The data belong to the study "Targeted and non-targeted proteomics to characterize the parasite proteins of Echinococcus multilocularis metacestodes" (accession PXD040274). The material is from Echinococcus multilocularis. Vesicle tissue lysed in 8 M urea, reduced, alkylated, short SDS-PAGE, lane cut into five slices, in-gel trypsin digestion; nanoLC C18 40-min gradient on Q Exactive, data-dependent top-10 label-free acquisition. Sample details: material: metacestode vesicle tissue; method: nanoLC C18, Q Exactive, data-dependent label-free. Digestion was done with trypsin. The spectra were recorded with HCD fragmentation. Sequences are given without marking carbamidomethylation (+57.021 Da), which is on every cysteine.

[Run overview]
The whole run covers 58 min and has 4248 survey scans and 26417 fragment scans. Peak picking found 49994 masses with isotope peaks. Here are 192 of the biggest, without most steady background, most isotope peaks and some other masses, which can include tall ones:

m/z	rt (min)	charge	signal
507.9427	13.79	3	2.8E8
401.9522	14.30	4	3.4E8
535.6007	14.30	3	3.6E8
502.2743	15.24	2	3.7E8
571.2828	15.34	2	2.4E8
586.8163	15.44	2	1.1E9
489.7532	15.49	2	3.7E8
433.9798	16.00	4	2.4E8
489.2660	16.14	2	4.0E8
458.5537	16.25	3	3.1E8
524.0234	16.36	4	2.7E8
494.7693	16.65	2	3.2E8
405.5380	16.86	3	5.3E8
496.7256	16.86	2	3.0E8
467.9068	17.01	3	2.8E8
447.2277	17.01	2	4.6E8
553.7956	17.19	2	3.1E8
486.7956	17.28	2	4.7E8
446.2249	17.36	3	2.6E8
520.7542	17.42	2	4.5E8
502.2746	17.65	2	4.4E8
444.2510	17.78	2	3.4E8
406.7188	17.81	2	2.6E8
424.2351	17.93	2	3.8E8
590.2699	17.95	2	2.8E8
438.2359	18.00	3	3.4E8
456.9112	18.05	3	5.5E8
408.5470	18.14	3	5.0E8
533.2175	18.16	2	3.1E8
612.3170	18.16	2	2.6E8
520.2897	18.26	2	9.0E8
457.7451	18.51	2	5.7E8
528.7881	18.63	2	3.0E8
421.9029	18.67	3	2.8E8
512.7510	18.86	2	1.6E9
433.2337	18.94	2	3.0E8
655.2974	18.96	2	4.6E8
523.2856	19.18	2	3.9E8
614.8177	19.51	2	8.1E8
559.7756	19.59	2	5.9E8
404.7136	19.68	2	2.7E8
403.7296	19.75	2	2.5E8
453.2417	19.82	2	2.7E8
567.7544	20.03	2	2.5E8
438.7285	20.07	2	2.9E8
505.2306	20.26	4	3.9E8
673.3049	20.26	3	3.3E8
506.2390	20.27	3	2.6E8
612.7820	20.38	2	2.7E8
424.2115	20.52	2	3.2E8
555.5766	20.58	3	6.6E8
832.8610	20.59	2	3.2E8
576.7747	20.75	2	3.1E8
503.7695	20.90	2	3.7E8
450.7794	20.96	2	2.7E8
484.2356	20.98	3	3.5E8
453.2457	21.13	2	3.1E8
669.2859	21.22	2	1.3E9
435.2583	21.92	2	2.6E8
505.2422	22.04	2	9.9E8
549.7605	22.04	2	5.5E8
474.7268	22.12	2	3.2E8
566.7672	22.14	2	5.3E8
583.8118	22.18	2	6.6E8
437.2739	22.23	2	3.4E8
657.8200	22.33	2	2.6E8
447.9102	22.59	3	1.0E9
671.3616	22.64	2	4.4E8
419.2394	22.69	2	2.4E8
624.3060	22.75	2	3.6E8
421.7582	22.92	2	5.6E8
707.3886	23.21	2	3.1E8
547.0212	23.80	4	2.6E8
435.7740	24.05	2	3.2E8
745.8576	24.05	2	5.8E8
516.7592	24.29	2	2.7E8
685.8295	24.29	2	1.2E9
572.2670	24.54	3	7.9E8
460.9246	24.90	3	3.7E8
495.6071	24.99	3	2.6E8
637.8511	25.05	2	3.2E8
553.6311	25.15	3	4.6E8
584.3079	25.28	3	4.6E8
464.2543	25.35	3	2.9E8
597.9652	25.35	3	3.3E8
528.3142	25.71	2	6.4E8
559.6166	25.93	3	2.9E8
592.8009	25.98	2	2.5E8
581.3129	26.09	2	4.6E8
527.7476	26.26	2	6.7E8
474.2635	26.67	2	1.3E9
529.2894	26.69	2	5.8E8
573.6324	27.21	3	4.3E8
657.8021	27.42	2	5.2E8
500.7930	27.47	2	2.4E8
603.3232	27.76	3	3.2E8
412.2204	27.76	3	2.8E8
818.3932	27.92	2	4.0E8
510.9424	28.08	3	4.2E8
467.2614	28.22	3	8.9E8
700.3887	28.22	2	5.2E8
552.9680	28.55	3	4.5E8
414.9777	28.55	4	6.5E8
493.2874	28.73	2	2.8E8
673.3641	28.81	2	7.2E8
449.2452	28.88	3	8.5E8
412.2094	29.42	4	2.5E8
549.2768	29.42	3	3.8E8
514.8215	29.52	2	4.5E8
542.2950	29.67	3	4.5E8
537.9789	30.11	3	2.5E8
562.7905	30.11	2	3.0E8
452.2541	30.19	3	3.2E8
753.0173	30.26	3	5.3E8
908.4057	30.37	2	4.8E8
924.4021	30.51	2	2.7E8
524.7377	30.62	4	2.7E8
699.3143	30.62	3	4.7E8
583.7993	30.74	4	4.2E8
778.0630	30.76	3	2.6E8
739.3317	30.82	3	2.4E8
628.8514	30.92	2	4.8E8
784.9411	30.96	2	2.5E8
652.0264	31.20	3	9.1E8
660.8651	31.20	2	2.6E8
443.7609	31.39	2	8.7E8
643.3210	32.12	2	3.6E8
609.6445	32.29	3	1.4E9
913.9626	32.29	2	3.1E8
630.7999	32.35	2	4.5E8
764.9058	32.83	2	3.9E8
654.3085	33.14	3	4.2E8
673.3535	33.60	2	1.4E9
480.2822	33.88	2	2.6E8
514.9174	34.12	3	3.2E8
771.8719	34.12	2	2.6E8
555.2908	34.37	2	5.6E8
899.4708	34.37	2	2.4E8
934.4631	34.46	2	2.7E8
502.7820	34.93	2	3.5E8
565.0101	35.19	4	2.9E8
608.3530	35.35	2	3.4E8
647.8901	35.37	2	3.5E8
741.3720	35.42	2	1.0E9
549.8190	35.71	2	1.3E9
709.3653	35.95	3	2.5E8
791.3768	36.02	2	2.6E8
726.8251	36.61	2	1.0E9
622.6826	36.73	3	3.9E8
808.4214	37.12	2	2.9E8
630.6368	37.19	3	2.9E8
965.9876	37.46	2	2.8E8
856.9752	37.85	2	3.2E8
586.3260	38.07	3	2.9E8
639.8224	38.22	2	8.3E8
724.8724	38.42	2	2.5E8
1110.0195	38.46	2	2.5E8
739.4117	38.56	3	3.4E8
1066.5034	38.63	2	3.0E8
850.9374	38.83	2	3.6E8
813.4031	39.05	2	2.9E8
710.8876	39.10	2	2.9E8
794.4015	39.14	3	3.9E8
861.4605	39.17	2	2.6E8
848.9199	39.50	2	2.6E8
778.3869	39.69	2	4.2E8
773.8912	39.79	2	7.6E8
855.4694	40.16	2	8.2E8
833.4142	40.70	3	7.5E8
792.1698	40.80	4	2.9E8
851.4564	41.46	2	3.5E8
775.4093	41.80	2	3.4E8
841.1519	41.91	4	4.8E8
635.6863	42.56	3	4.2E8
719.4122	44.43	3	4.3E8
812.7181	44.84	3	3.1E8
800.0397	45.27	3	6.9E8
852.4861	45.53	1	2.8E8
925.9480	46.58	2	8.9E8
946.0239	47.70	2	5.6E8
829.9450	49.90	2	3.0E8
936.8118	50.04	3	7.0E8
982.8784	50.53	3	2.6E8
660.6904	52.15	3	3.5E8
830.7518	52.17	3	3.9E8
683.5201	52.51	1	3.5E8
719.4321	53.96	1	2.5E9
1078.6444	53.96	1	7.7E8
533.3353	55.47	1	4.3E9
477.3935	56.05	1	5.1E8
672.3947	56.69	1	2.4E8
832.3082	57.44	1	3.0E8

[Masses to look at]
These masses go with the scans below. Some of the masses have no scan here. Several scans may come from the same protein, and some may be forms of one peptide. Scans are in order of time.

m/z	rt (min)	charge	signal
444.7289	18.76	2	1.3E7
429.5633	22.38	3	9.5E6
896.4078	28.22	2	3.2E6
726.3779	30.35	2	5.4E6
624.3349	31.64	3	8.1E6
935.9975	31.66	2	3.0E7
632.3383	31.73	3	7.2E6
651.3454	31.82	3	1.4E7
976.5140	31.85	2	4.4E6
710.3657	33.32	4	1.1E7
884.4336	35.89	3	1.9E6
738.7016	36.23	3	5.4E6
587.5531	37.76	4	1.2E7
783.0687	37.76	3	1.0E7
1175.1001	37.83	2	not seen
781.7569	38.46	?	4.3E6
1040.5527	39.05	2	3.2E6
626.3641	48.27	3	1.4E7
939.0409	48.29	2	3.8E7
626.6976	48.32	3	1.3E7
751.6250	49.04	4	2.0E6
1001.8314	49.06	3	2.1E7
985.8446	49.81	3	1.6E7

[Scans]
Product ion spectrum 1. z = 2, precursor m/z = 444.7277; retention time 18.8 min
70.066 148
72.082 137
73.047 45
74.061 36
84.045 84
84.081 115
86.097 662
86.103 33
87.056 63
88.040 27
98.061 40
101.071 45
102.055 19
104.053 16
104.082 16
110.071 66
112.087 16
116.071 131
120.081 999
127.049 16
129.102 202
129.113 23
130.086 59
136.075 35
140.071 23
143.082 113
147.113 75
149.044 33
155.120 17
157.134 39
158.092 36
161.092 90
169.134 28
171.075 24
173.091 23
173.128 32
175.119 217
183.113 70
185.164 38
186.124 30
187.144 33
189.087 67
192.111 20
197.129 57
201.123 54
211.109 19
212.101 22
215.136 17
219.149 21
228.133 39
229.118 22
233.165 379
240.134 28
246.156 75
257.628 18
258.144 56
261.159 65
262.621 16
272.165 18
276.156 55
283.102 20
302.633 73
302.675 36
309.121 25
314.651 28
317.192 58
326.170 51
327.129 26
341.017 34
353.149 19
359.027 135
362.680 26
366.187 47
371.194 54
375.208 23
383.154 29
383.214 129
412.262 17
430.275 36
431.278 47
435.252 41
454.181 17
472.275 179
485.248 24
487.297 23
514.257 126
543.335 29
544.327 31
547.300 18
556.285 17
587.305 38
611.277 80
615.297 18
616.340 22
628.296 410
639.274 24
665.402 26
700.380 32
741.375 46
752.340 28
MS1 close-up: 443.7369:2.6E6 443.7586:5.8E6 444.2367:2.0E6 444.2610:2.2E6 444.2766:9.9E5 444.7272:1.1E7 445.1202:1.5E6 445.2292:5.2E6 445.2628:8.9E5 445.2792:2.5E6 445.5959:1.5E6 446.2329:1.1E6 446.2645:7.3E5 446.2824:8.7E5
Proposed peptide: FLNMHAR
Match probability: 0.99
Protein: Alpha adducin (EmuJ_000104300, A0A087VY88)
Ions assigned: 175.12 -> y(1), 246.16 -> y(2), 383.21 -> y(3), 514.26 -> y(4), 257.63 -> y(4)^2+, 628.30 -> y(5), 314.65 -> y(5)^2+, 741.38 -> y(6), 371.19 -> y(6)^2+, 261.16 -> b(2), 375.21 -> b(3), 158.09 -> y(1)-NH3, 366.19 -> y(3)-NH3, 611.28 -> y(5)-NH3, 362.68 -> y(6)-NH3^2+, 233.17 -> a(2), 228.13 -> internal LN, 86.10 -> imm. L/I, 87.06 -> imm. N, 104.05 -> imm. M, 110.07 -> imm. H, 112.09 -> imm. R-NH3, 120.08 -> imm. F, 129.11 -> imm. R

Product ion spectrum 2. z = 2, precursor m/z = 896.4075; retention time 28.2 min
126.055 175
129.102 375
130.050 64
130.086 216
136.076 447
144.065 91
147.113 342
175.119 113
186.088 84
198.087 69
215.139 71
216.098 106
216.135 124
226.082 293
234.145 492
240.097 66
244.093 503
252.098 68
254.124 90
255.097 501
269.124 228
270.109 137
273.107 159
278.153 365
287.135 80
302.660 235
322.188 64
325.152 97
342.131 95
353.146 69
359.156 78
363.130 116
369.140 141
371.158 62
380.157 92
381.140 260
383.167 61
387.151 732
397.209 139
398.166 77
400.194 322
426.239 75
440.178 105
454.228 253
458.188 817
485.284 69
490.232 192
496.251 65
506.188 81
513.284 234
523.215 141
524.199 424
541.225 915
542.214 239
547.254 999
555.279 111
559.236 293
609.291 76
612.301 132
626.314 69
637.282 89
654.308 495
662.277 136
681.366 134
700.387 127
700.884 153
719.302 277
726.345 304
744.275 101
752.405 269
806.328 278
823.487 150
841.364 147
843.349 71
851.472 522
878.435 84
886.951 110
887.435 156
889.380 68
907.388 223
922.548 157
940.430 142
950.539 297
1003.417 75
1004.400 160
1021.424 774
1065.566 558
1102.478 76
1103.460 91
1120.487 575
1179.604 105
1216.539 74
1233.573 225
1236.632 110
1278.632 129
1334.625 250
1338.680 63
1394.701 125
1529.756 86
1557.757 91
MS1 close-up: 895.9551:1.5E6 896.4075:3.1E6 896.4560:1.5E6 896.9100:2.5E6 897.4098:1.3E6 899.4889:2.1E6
Proposed peptide: [Acetyl]-TENATLVNTSGDGPDMK
Match probability: 0.99
Protein: Alpha adducin (EmuJ_000104300, A0A087VY88)
Ions assigned: 147.11 -> y(1), 278.15 -> y(2), 490.23 -> y(4), 547.25 -> y(5), 662.28 -> y(6), 719.30 -> y(7), 806.33 -> y(8), 907.39 -> y(9), 1021.42 -> y(10), 1120.49 -> y(11), 1233.57 -> y(12), 1334.63 -> y(13), 144.07 -> b(1), 273.11 -> b(2), 387.15 -> b(3), 458.19 -> b(4), 559.24 -> b(5), 129.10 -> y(1)-H2O, 130.09 -> y(1)-NH3, 889.38 -> y(9)-H2O, 1003.42 -> y(10)-H2O, 1004.40 -> y(10)-NH3, 1102.48 -> y(11)-H2O, 1103.46 -> y(11)-NH3, 1216.54 -> y(12)-NH3, 255.10 -> b(2)-H2O, 369.14 -> b(3)-H2O, 440.18 -> b(4)-H2O, 541.23 -> b(5)-H2O, 542.21 -> b(5)-NH3, 654.31 -> b(6)-H2O, 359.16 -> a(3), 186.09 -> internal NA, 198.09 -> internal NT-H2O, 215.14 -> internal TL, 216.10 -> internal NT, 226.08 -> internal EN-H2O, 244.09 -> internal EN, 269.12 -> internal NAT-H2O, 270.11 -> internal DGP, 287.14 -> internal NAT

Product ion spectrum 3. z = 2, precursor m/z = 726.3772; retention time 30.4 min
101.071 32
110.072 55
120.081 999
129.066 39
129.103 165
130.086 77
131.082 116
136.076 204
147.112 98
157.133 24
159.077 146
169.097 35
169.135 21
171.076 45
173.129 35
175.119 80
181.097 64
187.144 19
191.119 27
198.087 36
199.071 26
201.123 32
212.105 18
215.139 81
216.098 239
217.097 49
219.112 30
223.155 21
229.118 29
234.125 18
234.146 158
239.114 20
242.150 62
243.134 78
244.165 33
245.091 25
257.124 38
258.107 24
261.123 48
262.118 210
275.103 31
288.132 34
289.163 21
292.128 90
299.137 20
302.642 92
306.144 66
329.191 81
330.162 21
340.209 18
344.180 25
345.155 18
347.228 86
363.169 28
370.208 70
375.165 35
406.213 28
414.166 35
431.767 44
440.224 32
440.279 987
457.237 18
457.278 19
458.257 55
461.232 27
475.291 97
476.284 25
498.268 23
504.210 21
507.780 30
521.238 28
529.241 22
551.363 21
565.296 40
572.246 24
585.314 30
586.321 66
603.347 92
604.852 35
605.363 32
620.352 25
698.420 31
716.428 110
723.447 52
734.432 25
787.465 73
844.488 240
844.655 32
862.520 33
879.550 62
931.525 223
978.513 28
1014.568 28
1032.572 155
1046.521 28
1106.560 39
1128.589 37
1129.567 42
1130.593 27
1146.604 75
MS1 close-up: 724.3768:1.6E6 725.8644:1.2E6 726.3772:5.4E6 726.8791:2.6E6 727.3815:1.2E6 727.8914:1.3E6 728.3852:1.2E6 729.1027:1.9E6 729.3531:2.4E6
Proposed peptide: SAFNTSGALQQLSK
Match probability: 0.99
Protein: Alpha adducin (EmuJ_000104300, A0A087VY88)
Ions assigned: 147.11 -> y(1), 234.15 -> y(2), 347.23 -> y(3), 475.29 -> y(4), 603.35 -> y(5), 716.43 -> y(6), 787.47 -> y(7), 844.49 -> y(8), 931.53 -> y(9), 1032.57 -> y(10), 1146.60 -> y(11), 159.08 -> b(2), 306.14 -> b(3), 521.24 -> b(5), 129.10 -> y(1)-H2O, 130.09 -> y(1)-NH3, 457.28 -> y(4)-H2O, 458.26 -> y(4)-NH3, 586.32 -> y(5)-NH3, 698.42 -> y(6)-H2O, 1014.57 -> y(10)-H2O, 507.78 -> y(10)-H2O^2+, 1128.59 -> y(11)-H2O, 1129.57 -> y(11)-NH3, 565.30 -> y(11)-NH3^2+, 288.13 -> b(3)-H2O, 504.21 -> b(5)-NH3, 131.08 -> a(2), 129.07 -> internal GA, 173.13 -> internal LS-CO, 191.12 -> internal AF-CO, 198.09 -> internal NT-H2O, 201.12 -> internal LS, 216.10 -> internal NT, 219.11 -> internal AF, 234.13 -> internal FN-CO, 242.15 -> internal LQ, 257.12 -> internal QQ, 262.12 -> internal FN, 345.16 -> internal FNT-H2O, 363.17 -> internal FNT, 370.21 -> internal LQQ, 457.24 -> internal QQLS, 101.07 -> imm. Q, 120.08 -> imm. F

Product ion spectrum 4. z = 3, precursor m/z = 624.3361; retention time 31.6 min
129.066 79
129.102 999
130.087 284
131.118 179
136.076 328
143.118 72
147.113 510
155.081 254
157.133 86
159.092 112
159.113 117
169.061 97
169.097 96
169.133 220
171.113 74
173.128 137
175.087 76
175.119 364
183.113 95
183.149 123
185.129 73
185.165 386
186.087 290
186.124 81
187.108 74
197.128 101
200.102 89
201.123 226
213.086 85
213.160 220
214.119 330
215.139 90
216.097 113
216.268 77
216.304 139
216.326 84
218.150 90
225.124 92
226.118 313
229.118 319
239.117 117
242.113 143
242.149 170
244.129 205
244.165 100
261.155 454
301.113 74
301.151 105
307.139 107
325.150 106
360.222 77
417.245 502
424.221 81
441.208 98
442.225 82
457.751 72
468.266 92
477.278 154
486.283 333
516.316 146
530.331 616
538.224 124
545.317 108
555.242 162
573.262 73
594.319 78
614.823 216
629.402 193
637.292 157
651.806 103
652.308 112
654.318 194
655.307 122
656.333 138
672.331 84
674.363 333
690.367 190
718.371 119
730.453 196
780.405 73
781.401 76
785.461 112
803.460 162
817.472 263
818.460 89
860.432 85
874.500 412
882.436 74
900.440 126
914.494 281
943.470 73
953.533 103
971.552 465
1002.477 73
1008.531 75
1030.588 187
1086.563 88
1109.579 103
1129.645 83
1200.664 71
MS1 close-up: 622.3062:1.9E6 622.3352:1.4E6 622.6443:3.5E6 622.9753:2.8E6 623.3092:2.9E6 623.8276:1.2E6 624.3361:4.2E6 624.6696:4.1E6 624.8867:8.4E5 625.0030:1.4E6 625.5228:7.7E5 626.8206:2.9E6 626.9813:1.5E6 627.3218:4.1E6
Proposed peptide: VNSQGSVLDPGSTVLGVNK
Match probability: 0.99
Protein: Alpha adducin (EmuJ_000104300, A0A087VY88)
Ions assigned: 147.11 -> y(1), 261.16 -> y(2), 360.22 -> y(3), 417.25 -> y(4), 530.33 -> y(5), 629.40 -> y(6), 730.45 -> y(7), 817.47 -> y(8), 874.50 -> y(9), 971.55 -> y(10), 486.28 -> y(10)^2+, 214.12 -> b(2), 301.15 -> b(3), 573.26 -> b(6), 672.33 -> b(7), 900.44 -> b(9), 129.10 -> y(1)-H2O, 130.09 -> y(1)-NH3, 244.13 -> y(2)-NH3, 953.53 -> y(10)-H2O, 477.28 -> y(10)-H2O^2+, 654.32 -> b(7)-H2O, 655.31 -> b(7)-NH3, 882.44 -> b(9)-H2O, 186.12 -> a(2), 242.11 -> internal PGS

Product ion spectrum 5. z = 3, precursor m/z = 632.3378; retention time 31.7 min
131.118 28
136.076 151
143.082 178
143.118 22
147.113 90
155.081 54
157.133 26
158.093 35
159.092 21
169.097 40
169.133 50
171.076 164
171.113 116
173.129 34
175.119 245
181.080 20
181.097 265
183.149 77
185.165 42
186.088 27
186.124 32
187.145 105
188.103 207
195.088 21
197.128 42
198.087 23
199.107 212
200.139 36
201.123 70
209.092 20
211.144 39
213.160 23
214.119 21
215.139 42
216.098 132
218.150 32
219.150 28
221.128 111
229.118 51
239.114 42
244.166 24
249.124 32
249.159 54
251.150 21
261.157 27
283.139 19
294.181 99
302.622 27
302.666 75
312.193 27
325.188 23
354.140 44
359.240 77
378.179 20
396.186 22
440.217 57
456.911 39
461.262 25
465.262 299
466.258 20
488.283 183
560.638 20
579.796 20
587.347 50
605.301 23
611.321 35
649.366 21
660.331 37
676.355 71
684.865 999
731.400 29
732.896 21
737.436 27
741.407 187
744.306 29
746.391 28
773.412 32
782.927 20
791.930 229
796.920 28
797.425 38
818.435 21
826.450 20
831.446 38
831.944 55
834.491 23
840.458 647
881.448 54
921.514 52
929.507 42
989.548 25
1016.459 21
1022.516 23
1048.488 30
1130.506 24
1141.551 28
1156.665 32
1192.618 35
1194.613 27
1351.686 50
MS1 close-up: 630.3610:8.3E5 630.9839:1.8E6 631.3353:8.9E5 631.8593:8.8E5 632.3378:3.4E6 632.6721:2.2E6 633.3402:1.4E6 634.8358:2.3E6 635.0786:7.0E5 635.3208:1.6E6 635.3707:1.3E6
Proposed peptide: NTPTIPINDLRGDEAIR
Match probability: 0.99
Protein: Alpha adducin (EmuJ_000104300, A0A087VY88)
Ions assigned: 175.12 -> y(1), 359.24 -> y(3), 488.28 -> y(4), 660.33 -> y(6), 465.26 -> y(8)^2+, 579.80 -> y(10)^2+, 684.87 -> y(12)^2+, 741.41 -> y(13)^2+, 791.93 -> y(14)^2+, 840.46 -> y(15)^2+, 560.64 -> y(15)^3+, 216.10 -> b(2), 158.09 -> y(1)-NH3, 1141.55 -> y(10)-NH3, 1351.69 -> y(12)-NH3, 676.36 -> y(12)-NH3^2+, 732.90 -> y(13)-NH3^2+, 782.93 -> y(14)-H2O^2+, 831.45 -> y(15)-H2O^2+, 831.94 -> y(15)-NH3^2+, 198.09 -> b(2)-H2O, 396.19 -> b(4)-H2O, 188.10 -> a(2), 171.11 -> internal TP-CO, 181.10 -> internal TP-H2O, 183.15 -> internal IP-CO, 187.15 -> internal TI-CO, 197.13 -> internal TI-H2O, 199.11 -> internal TP, 201.12 -> internal DL-CO, 211.14 -> internal IP, 215.14 -> internal TI, 229.12 -> internal DL, 294.18 -> internal PTI-H2O, 312.19 -> internal PTI, 325.19 -> internal PIN, 440.22 -> internal PIND

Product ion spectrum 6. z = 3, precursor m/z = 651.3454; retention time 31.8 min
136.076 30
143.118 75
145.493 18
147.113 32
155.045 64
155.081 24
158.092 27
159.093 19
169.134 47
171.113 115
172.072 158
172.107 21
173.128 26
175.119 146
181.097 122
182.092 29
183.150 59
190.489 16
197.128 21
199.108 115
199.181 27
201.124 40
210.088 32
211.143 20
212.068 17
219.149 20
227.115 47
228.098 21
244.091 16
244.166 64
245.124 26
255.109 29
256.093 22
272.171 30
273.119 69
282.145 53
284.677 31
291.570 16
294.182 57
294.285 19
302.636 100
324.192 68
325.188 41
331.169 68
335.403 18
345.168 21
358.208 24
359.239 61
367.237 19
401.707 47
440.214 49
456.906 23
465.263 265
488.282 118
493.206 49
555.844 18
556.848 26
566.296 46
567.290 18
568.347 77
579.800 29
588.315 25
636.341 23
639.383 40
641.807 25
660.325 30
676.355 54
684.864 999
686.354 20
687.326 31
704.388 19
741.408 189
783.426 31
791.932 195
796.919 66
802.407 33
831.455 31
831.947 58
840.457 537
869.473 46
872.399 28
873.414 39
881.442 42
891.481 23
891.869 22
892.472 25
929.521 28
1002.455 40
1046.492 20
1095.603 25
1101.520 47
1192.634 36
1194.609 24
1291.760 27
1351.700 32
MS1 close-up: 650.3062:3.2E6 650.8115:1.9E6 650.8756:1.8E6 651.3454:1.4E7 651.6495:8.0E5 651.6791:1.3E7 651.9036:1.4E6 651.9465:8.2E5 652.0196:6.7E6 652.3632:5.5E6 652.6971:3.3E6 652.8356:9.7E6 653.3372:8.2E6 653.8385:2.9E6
Against scan 5, this peptide measures about 57.02 Da heavier. The peaks in common include that scan's y(4), y(6), y(8)^2+, y(10)^2+, y(12)^2+, y(13)^2+, y(14)^2+ and y(15)^2+. Shifted by that mass: scan 5's b(2) to 273.12 (b(3) here).
Proposed peptide: GNTPTIPINDLRGDEAIR
Match probability: 0.99
Protein: Alpha adducin (EmuJ_000104300, A0A087VY88)
Ions assigned: 175.12 -> y(1), 359.24 -> y(3), 488.28 -> y(4), 660.33 -> y(6), 929.52 -> y(8), 465.26 -> y(8)^2+, 579.80 -> y(10)^2+, 636.34 -> y(11)^2+, 684.86 -> y(12)^2+, 741.41 -> y(13)^2+, 791.93 -> y(14)^2+, 840.46 -> y(15)^2+, 172.07 -> b(2), 273.12 -> b(3), 158.09 -> y(1)-NH3, 1351.70 -> y(12)-NH3, 676.36 -> y(12)-NH3^2+, 783.43 -> y(14)-NH3^2+, 831.46 -> y(15)-H2O^2+, 831.95 -> y(15)-NH3^2+, 155.05 -> b(2)-NH3, 255.11 -> b(3)-H2O, 256.09 -> b(3)-NH3, 566.30 -> b(6)-H2O, 245.12 -> a(3), 181.10 -> internal TP-H2O, 183.15 -> internal IP-CO, 199.11 -> internal TP, 211.14 -> internal IP, 325.19 -> internal PIN, 440.21 -> internal PIND
Likely co-fragmented peptide: VAPEEHPVLLTEAPLNPK (3+), giving 147.11 -> y(1), 171.11 -> b(2), 244.17 -> y(2), 358.21 -> y(3), 568.35 -> y(5), 639.38 -> y(6), 869.47 -> y(8), 1291.76 -> y(12)

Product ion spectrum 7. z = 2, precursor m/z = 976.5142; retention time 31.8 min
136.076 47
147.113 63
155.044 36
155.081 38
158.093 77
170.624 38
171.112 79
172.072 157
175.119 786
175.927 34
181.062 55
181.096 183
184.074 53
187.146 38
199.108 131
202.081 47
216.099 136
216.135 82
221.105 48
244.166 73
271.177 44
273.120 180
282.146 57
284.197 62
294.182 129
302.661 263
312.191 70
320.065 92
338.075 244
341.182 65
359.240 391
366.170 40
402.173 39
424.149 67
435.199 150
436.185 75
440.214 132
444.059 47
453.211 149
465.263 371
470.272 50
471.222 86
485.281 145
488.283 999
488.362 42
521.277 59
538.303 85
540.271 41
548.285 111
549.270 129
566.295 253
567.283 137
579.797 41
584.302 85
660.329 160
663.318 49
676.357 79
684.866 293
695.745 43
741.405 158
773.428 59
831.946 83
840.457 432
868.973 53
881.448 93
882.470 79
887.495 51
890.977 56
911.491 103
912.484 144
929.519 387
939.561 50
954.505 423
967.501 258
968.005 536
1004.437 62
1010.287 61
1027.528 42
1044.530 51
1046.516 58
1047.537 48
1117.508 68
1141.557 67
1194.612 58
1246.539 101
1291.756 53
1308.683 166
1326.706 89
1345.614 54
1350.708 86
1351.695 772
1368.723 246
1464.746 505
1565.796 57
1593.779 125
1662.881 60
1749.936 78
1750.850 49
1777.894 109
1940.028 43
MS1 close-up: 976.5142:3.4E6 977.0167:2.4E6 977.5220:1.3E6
Same neutral mass as scan 6, in a different charge state and at about the same time. Recurring here: that scan's y(3), y(4), y(6), y(8), y(10)^2+, y(12)^2+, y(13)^2+ and y(15)^2+.
Proposed peptide: GNTPTIPINDLRGDEAIR
Match probability: 0.99
Protein: Alpha adducin (EmuJ_000104300, A0A087VY88)
Ions assigned: 175.12 -> y(1), 359.24 -> y(3), 488.28 -> y(4), 660.33 -> y(6), 929.52 -> y(8), 1044.53 -> y(9), 579.80 -> y(10)^2+, 1368.72 -> y(12), 684.87 -> y(12)^2+, 741.41 -> y(13)^2+, 840.46 -> y(15)^2+, 890.98 -> y(16)^2+, 172.07 -> b(2), 273.12 -> b(3), 471.22 -> b(5), 584.30 -> b(6), 1464.75 -> b(14), 1593.78 -> b(15), 1777.89 -> b(17), 158.09 -> y(1)-NH3, 271.18 -> y(2)-NH3, 470.27 -> y(4)-H2O, 911.49 -> y(8)-H2O, 912.48 -> y(8)-NH3, 1027.53 -> y(9)-NH3, 1141.56 -> y(10)-NH3, 1350.71 -> y(12)-H2O, 1351.70 -> y(12)-NH3, 676.36 -> y(12)-NH3^2+, 1662.88 -> y(15)-NH3, 831.95 -> y(15)-NH3^2+, 882.47 -> y(16)-NH3^2+, 155.04 -> b(2)-NH3, 453.21 -> b(5)-H2O, 566.30 -> b(6)-H2O, 567.28 -> b(6)-NH3, 1565.80 -> a(15), 967.50 -> precursor-H2O^2+, 968.01 -> precursor-NH3^2+, 171.11 -> internal TP-CO, 181.10 -> internal TP-H2O, 199.11 -> internal TP, 216.10 -> internal NT, 294.18 -> internal PTI-H2O, 312.19 -> internal PTI, 440.21 -> internal PIND

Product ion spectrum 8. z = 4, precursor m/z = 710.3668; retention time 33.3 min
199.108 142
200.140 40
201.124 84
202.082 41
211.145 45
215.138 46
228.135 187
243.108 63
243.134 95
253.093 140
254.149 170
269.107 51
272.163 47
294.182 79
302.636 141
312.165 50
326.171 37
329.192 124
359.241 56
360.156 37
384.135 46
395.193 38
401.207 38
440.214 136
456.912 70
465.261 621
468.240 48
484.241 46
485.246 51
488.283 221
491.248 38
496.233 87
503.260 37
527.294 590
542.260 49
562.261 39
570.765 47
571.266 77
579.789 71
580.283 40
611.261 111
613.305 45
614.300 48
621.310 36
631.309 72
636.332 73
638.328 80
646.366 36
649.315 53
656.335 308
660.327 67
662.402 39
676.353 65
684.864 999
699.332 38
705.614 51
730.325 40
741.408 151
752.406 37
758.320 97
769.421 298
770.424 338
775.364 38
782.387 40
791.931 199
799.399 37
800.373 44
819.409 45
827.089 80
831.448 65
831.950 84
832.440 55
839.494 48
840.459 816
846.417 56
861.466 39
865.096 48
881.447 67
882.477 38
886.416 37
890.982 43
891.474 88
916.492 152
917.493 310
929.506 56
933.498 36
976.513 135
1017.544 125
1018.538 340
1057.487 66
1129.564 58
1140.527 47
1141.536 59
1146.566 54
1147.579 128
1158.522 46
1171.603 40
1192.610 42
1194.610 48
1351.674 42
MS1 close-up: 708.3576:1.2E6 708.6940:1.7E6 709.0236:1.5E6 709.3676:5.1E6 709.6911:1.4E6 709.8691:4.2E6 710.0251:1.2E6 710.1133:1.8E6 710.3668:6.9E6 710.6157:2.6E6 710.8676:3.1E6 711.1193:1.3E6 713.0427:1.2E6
Proposed peptide: GGIMHDFKGNTPTIPINDLRGDEAIR selected as M+1
Match probability: 0.99
Protein: Alpha adducin (EmuJ_000104300, A0A087VY88)
Ions assigned: 359.24 -> y(3), 488.28 -> y(4), 660.33 -> y(6), 929.51 -> y(8), 465.26 -> y(8)^2+, 579.79 -> y(10)^2+, 636.33 -> y(11)^2+, 684.86 -> y(12)^2+, 456.91 -> y(12)^3+, 741.41 -> y(13)^2+, 791.93 -> y(14)^2+, 840.46 -> y(15)^2+, 890.98 -> y(16)^2+, 976.51 -> y(18)^2+, 1171.60 -> y(21)^2+, 228.14 -> b(3), 496.23 -> b(5), 611.26 -> b(6), 758.32 -> b(7), 886.42 -> b(8), 1057.49 -> b(10), 1158.52 -> b(11), 799.40 -> y(7)-NH3, 676.35 -> y(12)-NH3^2+, 831.45 -> y(15)-H2O^2+, 831.95 -> y(15)-NH3^2+, 882.48 -> y(16)-NH3^2+, 1140.53 -> b(11)-H2O, 570.77 -> b(11)-H2O^2+, 571.27 -> b(11)-NH3^2+, 775.36 -> b(15)-NH3^2+, 200.14 -> a(3), 468.24 -> a(5), 705.61 -> precursor-H2O^4+, 199.11 -> internal TP, 211.15 -> internal IP, 215.14 -> internal TI, 253.09 -> internal HD, 269.11 -> internal MH, 384.14 -> internal MHD, 440.21 -> internal PIND, 1141.54 -> b(11)-H2O M+1

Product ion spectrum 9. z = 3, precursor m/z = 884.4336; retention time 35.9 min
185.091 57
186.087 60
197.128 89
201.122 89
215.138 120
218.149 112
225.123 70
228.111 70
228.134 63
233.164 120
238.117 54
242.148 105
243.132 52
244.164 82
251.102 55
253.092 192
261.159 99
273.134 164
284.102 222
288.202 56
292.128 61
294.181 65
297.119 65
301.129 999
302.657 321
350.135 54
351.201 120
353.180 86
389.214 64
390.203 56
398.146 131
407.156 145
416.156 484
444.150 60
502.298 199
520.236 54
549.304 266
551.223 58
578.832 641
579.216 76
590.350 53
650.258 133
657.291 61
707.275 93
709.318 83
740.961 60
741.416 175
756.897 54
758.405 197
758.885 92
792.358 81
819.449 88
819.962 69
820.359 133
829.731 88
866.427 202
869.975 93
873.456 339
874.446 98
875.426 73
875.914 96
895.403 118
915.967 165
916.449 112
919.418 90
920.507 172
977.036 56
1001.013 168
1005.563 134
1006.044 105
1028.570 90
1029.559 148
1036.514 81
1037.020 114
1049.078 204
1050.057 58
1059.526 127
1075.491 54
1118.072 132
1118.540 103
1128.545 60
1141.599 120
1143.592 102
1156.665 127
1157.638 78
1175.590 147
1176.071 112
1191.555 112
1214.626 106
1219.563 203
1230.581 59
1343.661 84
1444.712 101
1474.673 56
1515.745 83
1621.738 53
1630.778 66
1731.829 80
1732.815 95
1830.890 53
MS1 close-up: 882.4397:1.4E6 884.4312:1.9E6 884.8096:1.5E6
Proposed peptide: YHDYAGIVTDATEADAIRADLGNAK selected as M+1
Match probability: 0.99
Protein: Alpha adducin (EmuJ_000104300, A0A087VY88)
Ions assigned: 218.15 -> y(2), 389.21 -> y(4), 502.30 -> y(5), 1028.57 -> y(10), 1143.59 -> y(11), 1214.63 -> y(12), 1444.71 -> y(14), 758.41 -> y(15)^2+, 1630.78 -> y(16), 1731.83 -> y(17), 866.43 -> y(17)^2+, 1830.89 -> y(18), 915.97 -> y(18)^2+, 1001.01 -> y(20)^2+, 1118.07 -> y(22)^2+, 1175.59 -> y(23)^2+, 301.13 -> b(2), 416.16 -> b(3), 579.22 -> b(4), 650.26 -> b(5), 707.28 -> b(6), 820.36 -> b(7), 919.42 -> b(8), 201.12 -> y(2)-NH3, 398.15 -> b(3)-H2O, 273.13 -> a(2), 551.22 -> a(4), 242.15 -> internal AGI, 292.13 -> internal YAG, 350.14 -> internal DYA, 407.16 -> internal DYAG

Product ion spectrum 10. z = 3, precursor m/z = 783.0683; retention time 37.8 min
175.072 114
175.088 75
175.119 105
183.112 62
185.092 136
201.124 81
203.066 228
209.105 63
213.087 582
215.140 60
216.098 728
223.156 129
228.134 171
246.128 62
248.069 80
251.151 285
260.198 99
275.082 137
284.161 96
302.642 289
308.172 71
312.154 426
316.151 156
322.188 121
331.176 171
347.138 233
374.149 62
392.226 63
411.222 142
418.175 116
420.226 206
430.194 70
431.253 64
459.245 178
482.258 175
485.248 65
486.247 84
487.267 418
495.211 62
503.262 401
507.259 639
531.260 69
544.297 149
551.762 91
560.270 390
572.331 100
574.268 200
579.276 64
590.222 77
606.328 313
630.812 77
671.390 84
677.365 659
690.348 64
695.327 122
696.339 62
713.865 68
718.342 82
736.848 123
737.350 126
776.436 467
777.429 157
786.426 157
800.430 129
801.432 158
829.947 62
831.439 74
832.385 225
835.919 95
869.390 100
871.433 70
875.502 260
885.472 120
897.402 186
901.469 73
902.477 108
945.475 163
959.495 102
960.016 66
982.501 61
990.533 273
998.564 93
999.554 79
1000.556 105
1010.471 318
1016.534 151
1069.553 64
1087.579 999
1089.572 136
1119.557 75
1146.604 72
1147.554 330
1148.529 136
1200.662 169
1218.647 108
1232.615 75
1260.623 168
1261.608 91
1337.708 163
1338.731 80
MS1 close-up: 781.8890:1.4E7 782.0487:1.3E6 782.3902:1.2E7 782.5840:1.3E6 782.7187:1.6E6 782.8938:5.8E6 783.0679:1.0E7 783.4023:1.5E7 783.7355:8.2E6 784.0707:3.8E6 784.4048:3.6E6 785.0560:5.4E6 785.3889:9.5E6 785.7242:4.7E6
Proposed peptide: SDINCVAHLHLPDVVAVSCIK
Match probability: 0.99
Protein: Alpha adducin (EmuJ_000104300, A0A087VY88)
Ions assigned: 260.20 -> y(2), 420.23 -> y(3), 507.26 -> y(4), 606.33 -> y(5), 677.37 -> y(6), 776.44 -> y(7), 875.50 -> y(8), 990.53 -> y(9), 1087.58 -> y(10), 544.30 -> y(10)^2+, 1200.66 -> y(11), 1337.71 -> y(12), 829.95 -> y(15)^2+, 959.50 -> y(17)^2+, 1016.53 -> y(18)^2+, 203.07 -> b(2), 316.15 -> b(3), 430.19 -> b(4), 590.22 -> b(5), 897.40 -> b(8), 1010.47 -> b(9), 574.27 -> b(10)^2+, 1260.62 -> b(11), 630.81 -> b(11)^2+, 736.85 -> b(13)^2+, 835.92 -> b(15)^2+, 871.43 -> b(16)^2+, 1069.55 -> y(10)-H2O, 175.07 -> a(2), 869.39 -> a(8), 1232.62 -> a(11), 185.09 -> internal PD-CO, 209.11 -> internal AH, 213.09 -> internal PD, 223.16 -> internal HL-CO, 228.13 -> internal IN, 248.07 -> internal SC, 251.15 -> internal HL, 275.08 -> internal NC, 308.17 -> internal VAH, 312.15 -> internal PDV, 322.19 -> internal AHL, 374.15 -> internal NCV, 411.22 -> internal PDVV, 459.25 -> internal AHLH, 482.26 -> internal PDVVA, 737.35 -> b(13)^2+ M+1
Likely co-fragmented peptide: TNMAM[Oxidation]LTPSLPGWK (2+), giving 216.10 -> b(2), 347.14 -> b(3), 418.18 -> b(4), 487.27 -> y(4), 998.56 -> y(9)

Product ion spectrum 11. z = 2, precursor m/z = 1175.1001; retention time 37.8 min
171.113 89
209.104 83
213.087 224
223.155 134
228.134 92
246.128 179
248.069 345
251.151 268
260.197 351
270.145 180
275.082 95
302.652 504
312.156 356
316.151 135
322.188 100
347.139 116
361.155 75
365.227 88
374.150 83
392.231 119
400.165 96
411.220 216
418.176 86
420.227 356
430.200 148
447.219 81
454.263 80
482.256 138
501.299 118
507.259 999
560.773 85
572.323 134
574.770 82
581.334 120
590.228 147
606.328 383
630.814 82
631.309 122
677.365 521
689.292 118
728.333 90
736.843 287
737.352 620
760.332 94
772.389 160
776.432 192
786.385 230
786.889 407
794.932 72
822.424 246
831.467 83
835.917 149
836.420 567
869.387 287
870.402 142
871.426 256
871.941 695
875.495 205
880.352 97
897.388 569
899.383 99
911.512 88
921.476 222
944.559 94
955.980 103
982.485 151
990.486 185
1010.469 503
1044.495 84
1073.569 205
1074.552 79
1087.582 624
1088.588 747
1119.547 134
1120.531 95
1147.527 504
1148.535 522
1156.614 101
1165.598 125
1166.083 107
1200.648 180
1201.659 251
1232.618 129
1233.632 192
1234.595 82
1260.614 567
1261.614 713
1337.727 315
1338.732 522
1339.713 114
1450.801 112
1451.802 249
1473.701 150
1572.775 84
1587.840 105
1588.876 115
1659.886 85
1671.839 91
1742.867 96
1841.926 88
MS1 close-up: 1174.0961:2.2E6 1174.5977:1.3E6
Proposed peptide: SDINCVAHLHLPDVVAVSCIK selected as M+2
Match probability: 0.99
Protein: Alpha adducin (EmuJ_000104300, A0A087VY88)
Ions assigned: 260.20 -> y(2), 420.23 -> y(3), 507.26 -> y(4), 606.33 -> y(5), 677.37 -> y(6), 776.43 -> y(7), 875.50 -> y(8), 1087.58 -> y(10), 1200.65 -> y(11), 1337.73 -> y(12), 1450.80 -> y(13), 1587.84 -> y(14), 316.15 -> b(3), 430.20 -> b(4), 590.23 -> b(5), 689.29 -> b(6), 760.33 -> b(7), 897.39 -> b(8), 1010.47 -> b(9), 1147.53 -> b(10), 1260.61 -> b(11), 630.81 -> b(11)^2+, 736.84 -> b(13)^2+, 786.39 -> b(14)^2+, 835.92 -> b(15)^2+, 871.43 -> b(16)^2+, 1044.50 -> b(19)^2+, 880.35 -> b(8)-NH3, 728.33 -> b(13)-NH3^2+, 955.98 -> b(18)-NH3^2+, 869.39 -> a(8), 1232.62 -> a(11), 1165.60 -> precursor-NH3^2+, 312.16 -> internal PDV, 322.19 -> internal AHL, 347.14 -> internal VSC, 361.16 -> internal SCI, 374.15 -> internal NCV, 411.22 -> internal PDVV, 418.18 -> internal AVSC, 786.89 -> b(14)^2+ M+1, 836.42 -> b(15)^2+ M+1, 1088.59 -> y(10) M+1, 1148.54 -> b(10) M+1, 1201.66 -> y(11) M+1, 1261.61 -> b(11) M+1, 1338.73 -> y(12) M+1, 1451.80 -> y(13) M+1

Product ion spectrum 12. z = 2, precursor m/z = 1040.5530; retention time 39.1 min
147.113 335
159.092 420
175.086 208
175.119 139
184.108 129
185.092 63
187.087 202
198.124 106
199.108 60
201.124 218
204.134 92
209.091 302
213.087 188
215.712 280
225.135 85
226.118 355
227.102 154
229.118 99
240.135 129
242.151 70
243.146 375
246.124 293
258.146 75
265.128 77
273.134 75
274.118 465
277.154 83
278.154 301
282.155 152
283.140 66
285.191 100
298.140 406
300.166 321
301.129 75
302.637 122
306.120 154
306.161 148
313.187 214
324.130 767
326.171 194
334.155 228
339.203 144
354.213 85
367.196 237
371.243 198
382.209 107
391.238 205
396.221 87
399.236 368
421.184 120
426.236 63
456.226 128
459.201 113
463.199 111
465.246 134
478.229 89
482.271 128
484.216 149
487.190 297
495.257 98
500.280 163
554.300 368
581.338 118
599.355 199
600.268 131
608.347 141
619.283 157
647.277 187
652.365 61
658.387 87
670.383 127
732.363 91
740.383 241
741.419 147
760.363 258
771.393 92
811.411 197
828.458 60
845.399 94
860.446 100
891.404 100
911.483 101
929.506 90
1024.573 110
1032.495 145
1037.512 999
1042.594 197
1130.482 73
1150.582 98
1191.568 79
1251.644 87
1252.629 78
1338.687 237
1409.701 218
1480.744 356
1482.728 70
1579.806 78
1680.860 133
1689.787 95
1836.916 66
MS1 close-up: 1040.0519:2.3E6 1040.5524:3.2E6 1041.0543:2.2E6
Proposed peptide: NKGVTVAASTIPEAWYLMK selected as M+1
Match probability: 0.99
Protein: Alpha adducin (EmuJ_000104300, A0A087VY88)
Ions assigned: 147.11 -> y(1), 278.15 -> y(2), 391.24 -> y(3), 554.30 -> y(4), 740.38 -> y(5), 811.41 -> y(6), 1037.51 -> y(8), 1150.58 -> y(9), 1251.64 -> y(10), 1338.69 -> y(11), 1409.70 -> y(12), 1480.74 -> y(13), 1579.81 -> y(14), 1680.86 -> y(15), 243.15 -> b(2), 300.17 -> b(3), 399.24 -> b(4), 500.28 -> b(5), 599.36 -> b(6), 670.38 -> b(7), 741.42 -> b(8), 828.46 -> b(9), 929.51 -> b(10), 1042.59 -> b(11), 732.36 -> y(13)-NH3^2+, 225.14 -> b(2)-H2O, 226.12 -> b(2)-NH3, 282.16 -> b(3)-H2O, 283.14 -> b(3)-NH3, 382.21 -> b(4)-NH3, 482.27 -> b(5)-H2O, 581.34 -> b(6)-H2O, 652.37 -> b(7)-H2O, 911.48 -> b(10)-H2O, 1024.57 -> b(11)-H2O, 371.24 -> a(4), 199.11 -> internal PE-CO, 201.12 -> internal VT, 209.09 -> internal PE-H2O, 227.10 -> internal PE, 240.14 -> internal GVT-H2O, 242.15 -> internal VAA, 258.15 -> internal GVT, 277.15 -> internal YL, 285.19 -> internal KGV, 298.14 -> internal PEA, 421.18 -> internal AWY, 484.22 -> internal PEAW, 760.36 -> internal PEAWYL, 159.09 -> imm. W

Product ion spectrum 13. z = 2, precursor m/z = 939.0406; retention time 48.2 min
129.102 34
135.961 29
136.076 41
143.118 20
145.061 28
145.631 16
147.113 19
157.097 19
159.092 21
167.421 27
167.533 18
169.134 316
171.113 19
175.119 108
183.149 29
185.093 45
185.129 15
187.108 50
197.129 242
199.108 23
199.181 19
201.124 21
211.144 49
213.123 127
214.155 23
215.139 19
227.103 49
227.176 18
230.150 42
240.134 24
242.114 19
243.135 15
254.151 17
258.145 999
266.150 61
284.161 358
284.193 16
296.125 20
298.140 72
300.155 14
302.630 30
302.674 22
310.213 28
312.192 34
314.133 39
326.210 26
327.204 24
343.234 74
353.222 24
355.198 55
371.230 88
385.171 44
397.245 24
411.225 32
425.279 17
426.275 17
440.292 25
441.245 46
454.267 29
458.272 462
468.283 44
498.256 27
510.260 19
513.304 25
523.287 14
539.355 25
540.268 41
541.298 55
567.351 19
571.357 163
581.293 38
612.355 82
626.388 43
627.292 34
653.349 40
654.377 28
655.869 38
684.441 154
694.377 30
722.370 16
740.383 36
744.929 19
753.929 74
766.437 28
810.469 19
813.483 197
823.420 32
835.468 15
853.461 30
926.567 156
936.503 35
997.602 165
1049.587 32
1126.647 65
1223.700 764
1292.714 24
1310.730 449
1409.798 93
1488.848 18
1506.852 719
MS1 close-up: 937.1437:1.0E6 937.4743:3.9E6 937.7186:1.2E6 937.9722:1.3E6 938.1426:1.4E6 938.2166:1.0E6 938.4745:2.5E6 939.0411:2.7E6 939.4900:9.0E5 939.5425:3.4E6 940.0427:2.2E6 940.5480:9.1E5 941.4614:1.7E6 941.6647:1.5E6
Proposed peptide: SGLLPVSPEALELLPSVR
Match probability: 0.99
Protein: Alpha adducin (EmuJ_000104300, A0A087VY88)
Ions assigned: 175.12 -> y(1), 458.27 -> y(4), 571.36 -> y(5), 684.44 -> y(6), 813.48 -> y(7), 926.57 -> y(8), 997.60 -> y(9), 1126.65 -> y(10), 1223.70 -> y(11), 612.36 -> y(11)^2+, 1310.73 -> y(12), 655.87 -> y(12)^2+, 1409.80 -> y(13), 1506.85 -> y(14), 753.93 -> y(14)^2+, 810.47 -> y(15)^2+, 145.06 -> b(2), 258.15 -> b(3), 371.23 -> b(4), 468.28 -> b(5), 567.35 -> b(6), 654.38 -> b(7), 441.25 -> y(4)-NH3, 1292.71 -> y(12)-H2O, 1488.85 -> y(14)-H2O, 744.93 -> y(14)-H2O^2+, 240.13 -> b(3)-H2O, 353.22 -> b(4)-H2O, 230.15 -> a(3), 343.23 -> a(4), 539.36 -> a(6), 626.39 -> a(7), 143.12 -> internal GL-CO, 157.10 -> internal SP-CO, 169.13 -> internal PV-CO, 171.11 -> internal GL, 183.15 -> internal LP-CO, 185.09 -> internal SP, 185.13 -> internal AL, 187.11 -> internal VS, 197.13 -> internal PV, 199.11 -> internal PE-CO, 199.18 -> internal LL-CO, 211.14 -> internal LP, 215.14 -> internal LE-CO, 227.10 -> internal PE, 227.18 -> internal LL, 243.14 -> internal LE, 266.15 -> internal PVS-H2O, 284.16 -> internal PVS, 296.13 -> internal SPE-H2O, 298.14 -> internal PEA, 310.21 -> internal LPV, 314.13 -> internal SPE, 385.17 -> internal SPEA, 397.25 -> internal LPVS, 411.23 -> internal PEAL, 510.26 -> internal PVSPE, 540.27 -> internal PEALE, 581.29 -> internal PVSPEA, 653.35 -> internal PEALEL

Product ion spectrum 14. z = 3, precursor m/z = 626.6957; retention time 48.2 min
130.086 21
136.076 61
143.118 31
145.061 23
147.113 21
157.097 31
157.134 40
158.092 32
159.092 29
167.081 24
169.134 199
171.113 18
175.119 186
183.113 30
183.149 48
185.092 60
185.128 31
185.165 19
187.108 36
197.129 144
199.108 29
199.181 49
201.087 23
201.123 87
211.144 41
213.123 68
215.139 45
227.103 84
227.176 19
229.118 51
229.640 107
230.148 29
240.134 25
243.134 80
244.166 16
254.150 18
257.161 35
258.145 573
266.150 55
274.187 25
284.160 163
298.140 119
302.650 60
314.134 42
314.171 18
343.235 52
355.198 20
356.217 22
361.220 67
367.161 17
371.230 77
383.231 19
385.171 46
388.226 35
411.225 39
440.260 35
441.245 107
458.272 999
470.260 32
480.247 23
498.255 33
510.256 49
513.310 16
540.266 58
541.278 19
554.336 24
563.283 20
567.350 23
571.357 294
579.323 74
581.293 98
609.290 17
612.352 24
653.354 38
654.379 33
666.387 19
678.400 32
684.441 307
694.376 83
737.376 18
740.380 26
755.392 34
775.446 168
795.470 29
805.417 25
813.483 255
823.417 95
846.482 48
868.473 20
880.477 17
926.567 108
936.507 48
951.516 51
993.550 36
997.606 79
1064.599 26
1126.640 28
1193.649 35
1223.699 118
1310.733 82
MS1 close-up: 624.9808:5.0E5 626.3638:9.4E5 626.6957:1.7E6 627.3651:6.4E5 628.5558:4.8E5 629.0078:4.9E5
Proposed peptide: SGLLPVSPEALELLPSVR selected as M+1
Match probability: 0.99
Protein: Alpha adducin (EmuJ_000104300, A0A087VY88)
Ions assigned: 175.12 -> y(1), 274.19 -> y(2), 361.22 -> y(3), 458.27 -> y(4), 229.64 -> y(4)^2+, 571.36 -> y(5), 684.44 -> y(6), 813.48 -> y(7), 926.57 -> y(8), 997.61 -> y(9), 1126.64 -> y(10), 1223.70 -> y(11), 612.35 -> y(11)^2+, 1310.73 -> y(12), 145.06 -> b(2), 258.15 -> b(3), 371.23 -> b(4), 567.35 -> b(6), 654.38 -> b(7), 880.48 -> b(9), 951.52 -> b(10), 1064.60 -> b(11), 1193.65 -> b(12), 158.09 -> y(1)-NH3, 257.16 -> y(2)-NH3, 440.26 -> y(4)-H2O, 441.25 -> y(4)-NH3, 795.47 -> y(7)-H2O, 240.13 -> b(3)-H2O, 230.15 -> a(3), 343.24 -> a(4), 143.12 -> internal GL-CO, 157.10 -> internal SP-CO, 157.13 -> internal AL-CO, 167.08 -> internal SP-H2O, 169.13 -> internal PV-CO, 171.11 -> internal GL, 183.15 -> internal LP-CO, 185.09 -> internal SP, 185.13 -> internal AL, 187.11 -> internal VS, 197.13 -> internal PV, 199.11 -> internal PE-CO, 199.18 -> internal LL-CO, 201.09 -> internal EA, 211.14 -> internal LP, 215.14 -> internal LE-CO, 227.10 -> internal PE, 227.18 -> internal LL, 243.13 -> internal LE, 266.15 -> internal PVS-H2O, 284.16 -> internal PVS, 298.14 -> internal PEA, 314.13 -> internal SPE, 314.17 -> internal EAL, 356.22 -> internal LEL, 385.17 -> internal SPEA, 411.23 -> internal PEAL, 510.26 -> internal PVSPE, 540.27 -> internal PEALE, 581.29 -> internal PVSPEA, 653.35 -> internal PEALEL

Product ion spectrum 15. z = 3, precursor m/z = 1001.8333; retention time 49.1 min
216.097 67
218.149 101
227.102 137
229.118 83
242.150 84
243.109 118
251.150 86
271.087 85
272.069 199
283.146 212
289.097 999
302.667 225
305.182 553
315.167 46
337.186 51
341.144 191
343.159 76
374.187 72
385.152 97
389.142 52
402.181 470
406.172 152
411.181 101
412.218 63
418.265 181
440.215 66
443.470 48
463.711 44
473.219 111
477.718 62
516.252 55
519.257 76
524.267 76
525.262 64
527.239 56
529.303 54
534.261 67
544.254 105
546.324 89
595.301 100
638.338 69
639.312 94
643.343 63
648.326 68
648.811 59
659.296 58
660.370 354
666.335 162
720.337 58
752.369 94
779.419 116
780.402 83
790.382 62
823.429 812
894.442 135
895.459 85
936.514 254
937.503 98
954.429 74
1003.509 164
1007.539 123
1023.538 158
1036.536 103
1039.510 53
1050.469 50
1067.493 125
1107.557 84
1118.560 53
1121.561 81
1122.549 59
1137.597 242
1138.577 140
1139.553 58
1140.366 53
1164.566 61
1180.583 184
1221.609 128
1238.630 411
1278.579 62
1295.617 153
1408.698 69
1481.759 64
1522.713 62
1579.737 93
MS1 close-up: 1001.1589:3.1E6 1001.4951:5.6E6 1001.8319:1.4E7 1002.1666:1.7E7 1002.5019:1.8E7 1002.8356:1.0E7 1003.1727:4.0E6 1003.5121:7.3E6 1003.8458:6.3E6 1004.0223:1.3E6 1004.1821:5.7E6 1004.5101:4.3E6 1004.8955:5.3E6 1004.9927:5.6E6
Proposed peptide: CQLAALCHLIDLNGWTNSIYNQISAK
Match probability: 0.99
Protein: Alpha adducin (EmuJ_000104300, A0A087VY88)
Ions assigned: 218.15 -> y(2), 305.18 -> y(3), 418.27 -> y(4), 546.32 -> y(5), 660.37 -> y(6), 823.43 -> y(7), 412.22 -> y(7)^2+, 936.51 -> y(8), 1023.54 -> y(9), 1137.60 -> y(10), 1238.63 -> y(11), 1481.76 -> y(13), 289.10 -> b(2), 402.18 -> b(3), 473.22 -> b(4), 544.25 -> b(5), 954.43 -> b(8), 477.72 -> b(8)^2+, 1067.49 -> b(9), 534.26 -> b(9)^2+, 1180.58 -> b(10), 1295.62 -> b(11), 648.33 -> b(11)^2+, 1408.70 -> b(12), 790.38 -> b(14)^2+, 529.30 -> y(5)-NH3, 643.34 -> y(6)-NH3, 1221.61 -> y(11)-NH3, 271.09 -> b(2)-H2O, 272.07 -> b(2)-NH3, 385.15 -> b(3)-NH3, 527.24 -> b(5)-NH3, 1050.47 -> b(9)-NH3, 525.26 -> b(9)-H2O^2+, 1278.58 -> b(11)-NH3, 639.31 -> b(11)-H2O^2+, 374.19 -> a(3), 1039.51 -> a(9), 216.10 -> internal TN, 229.12 -> internal ID, 242.15 -> internal QL, 243.11 -> internal NQ, 251.15 -> internal HL, 315.17 -> internal NSI, 343.16 -> internal DLN, 406.17 -> internal YNQ, 411.18 -> internal LCH, 519.26 -> internal IYNQ, 524.27 -> internal LCHL

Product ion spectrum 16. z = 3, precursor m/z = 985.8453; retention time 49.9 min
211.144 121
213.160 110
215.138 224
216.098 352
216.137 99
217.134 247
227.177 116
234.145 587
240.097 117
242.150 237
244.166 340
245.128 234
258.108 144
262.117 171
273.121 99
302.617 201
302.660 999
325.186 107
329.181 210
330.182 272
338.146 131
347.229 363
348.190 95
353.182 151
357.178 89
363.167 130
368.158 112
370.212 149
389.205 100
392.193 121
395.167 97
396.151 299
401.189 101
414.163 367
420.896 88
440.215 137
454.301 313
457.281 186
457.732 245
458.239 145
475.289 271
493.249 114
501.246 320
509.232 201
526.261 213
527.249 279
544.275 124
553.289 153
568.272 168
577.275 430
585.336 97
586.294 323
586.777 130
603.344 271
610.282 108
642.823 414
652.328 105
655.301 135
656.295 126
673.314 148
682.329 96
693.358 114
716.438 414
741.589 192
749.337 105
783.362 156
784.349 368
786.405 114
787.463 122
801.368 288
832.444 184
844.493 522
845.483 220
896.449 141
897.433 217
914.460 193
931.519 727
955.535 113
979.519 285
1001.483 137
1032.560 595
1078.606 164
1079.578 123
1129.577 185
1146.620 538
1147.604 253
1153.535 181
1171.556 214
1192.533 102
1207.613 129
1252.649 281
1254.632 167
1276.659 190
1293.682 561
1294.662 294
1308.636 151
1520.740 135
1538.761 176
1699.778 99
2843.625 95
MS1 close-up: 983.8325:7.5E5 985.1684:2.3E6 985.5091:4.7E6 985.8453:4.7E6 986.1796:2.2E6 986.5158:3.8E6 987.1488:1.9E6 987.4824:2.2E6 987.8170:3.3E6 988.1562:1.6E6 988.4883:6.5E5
Proposed peptide: QSNTLEGALSSTILSSAFNTSGALQQLSK selected as M+2
Match probability: 0.99
Protein: Alpha adducin (EmuJ_000104300, A0A087VY88)
Ions assigned: 234.15 -> y(2), 347.23 -> y(3), 475.29 -> y(4), 603.34 -> y(5), 716.44 -> y(6), 787.46 -> y(7), 844.49 -> y(8), 931.52 -> y(9), 1032.56 -> y(10), 1146.62 -> y(11), 1293.68 -> y(12), 1538.76 -> y(15), 216.10 -> b(2), 544.28 -> b(5), 673.31 -> b(6), 801.37 -> b(8), 914.46 -> b(9), 1001.48 -> b(10), 216.14 -> y(2)-H2O, 457.28 -> y(4)-H2O, 585.34 -> y(5)-H2O, 1129.58 -> y(11)-NH3, 1276.66 -> y(12)-NH3, 414.16 -> b(4)-NH3, 526.26 -> b(5)-H2O, 527.25 -> b(5)-NH3, 655.30 -> b(6)-H2O, 656.30 -> b(6)-NH3, 783.36 -> b(8)-H2O, 784.35 -> b(8)-NH3, 896.45 -> b(9)-H2O, 897.43 -> b(9)-NH3, 1171.56 -> b(12)-H2O, 979.52 -> precursor-NH3^3+, 215.14 -> internal TL, 227.18 -> internal IL, 240.10 -> internal EGA-H2O, 242.15 -> internal LQ, 258.11 -> internal EGA, 262.12 -> internal FN, 329.18 -> internal NTL, 363.17 -> internal FNT, 389.21 -> internal LSST

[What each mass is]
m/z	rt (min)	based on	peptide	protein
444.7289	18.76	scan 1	FLNMHAR	Alpha adducin (A0A087VY88)
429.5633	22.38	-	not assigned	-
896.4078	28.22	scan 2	[Acetyl]-TENATLVNTSGDGPDMK	Alpha adducin (A0A087VY88)
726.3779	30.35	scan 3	SAFNTSGALQQLSK	Alpha adducin (A0A087VY88)
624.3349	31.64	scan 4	VNSQGSVLDPGSTVLGVNK	Alpha adducin (A0A087VY88)
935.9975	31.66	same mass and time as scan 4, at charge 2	VNSQGSVLDPGSTVLGVNK	Alpha adducin (A0A087VY88)
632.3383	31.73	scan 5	NTPTIPINDLRGDEAIR	Alpha adducin (A0A087VY88)
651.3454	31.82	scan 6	GNTPTIPINDLRGDEAIR	Alpha adducin (A0A087VY88)
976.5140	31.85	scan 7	GNTPTIPINDLRGDEAIR	Alpha adducin (A0A087VY88)
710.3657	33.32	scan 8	GGIMHDFKGNTPTIPINDLRGDEAIR selected as M+1	Alpha adducin (A0A087VY88)
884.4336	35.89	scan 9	YHDYAGIVTDATEADAIRADLGNAK selected as M+1	Alpha adducin (A0A087VY88)
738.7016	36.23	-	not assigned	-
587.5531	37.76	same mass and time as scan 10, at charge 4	SDINCVAHLHLPDVVAVSCIK	Alpha adducin (A0A087VY88)
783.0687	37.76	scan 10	SDINCVAHLHLPDVVAVSCIK	Alpha adducin (A0A087VY88)
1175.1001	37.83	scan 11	SDINCVAHLHLPDVVAVSCIK selected as M+2	Alpha adducin (A0A087VY88)
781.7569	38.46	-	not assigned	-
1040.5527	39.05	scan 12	NKGVTVAASTIPEAWYLMK selected as M+1	Alpha adducin (A0A087VY88)
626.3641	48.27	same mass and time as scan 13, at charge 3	SGLLPVSPEALELLPSVR	Alpha adducin (A0A087VY88)
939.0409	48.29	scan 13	SGLLPVSPEALELLPSVR	Alpha adducin (A0A087VY88)
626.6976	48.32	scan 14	SGLLPVSPEALELLPSVR selected as M+1	Alpha adducin (A0A087VY88)
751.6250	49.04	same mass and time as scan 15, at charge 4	CQLAALCHLIDLNGWTNSIYNQISAK	Alpha adducin (A0A087VY88)
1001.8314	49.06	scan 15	CQLAALCHLIDLNGWTNSIYNQISAK	Alpha adducin (A0A087VY88)
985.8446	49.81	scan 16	QSNTLEGALSSTILSSAFNTSGALQQLSK selected as M+2	Alpha adducin (A0A087VY88)

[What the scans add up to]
- Scans 1, 2, 3, 4, 5, 6, 7, 8, 9, 10, 11, 12, 13, 14, 15 and 16: 13 peptides of Alpha adducin (EmuJ_000104300, A0A087VY88). These scans cover residues 2-18, 25-86, 96-121, 147-165, 179-242 and 248-266 of its 635 residues.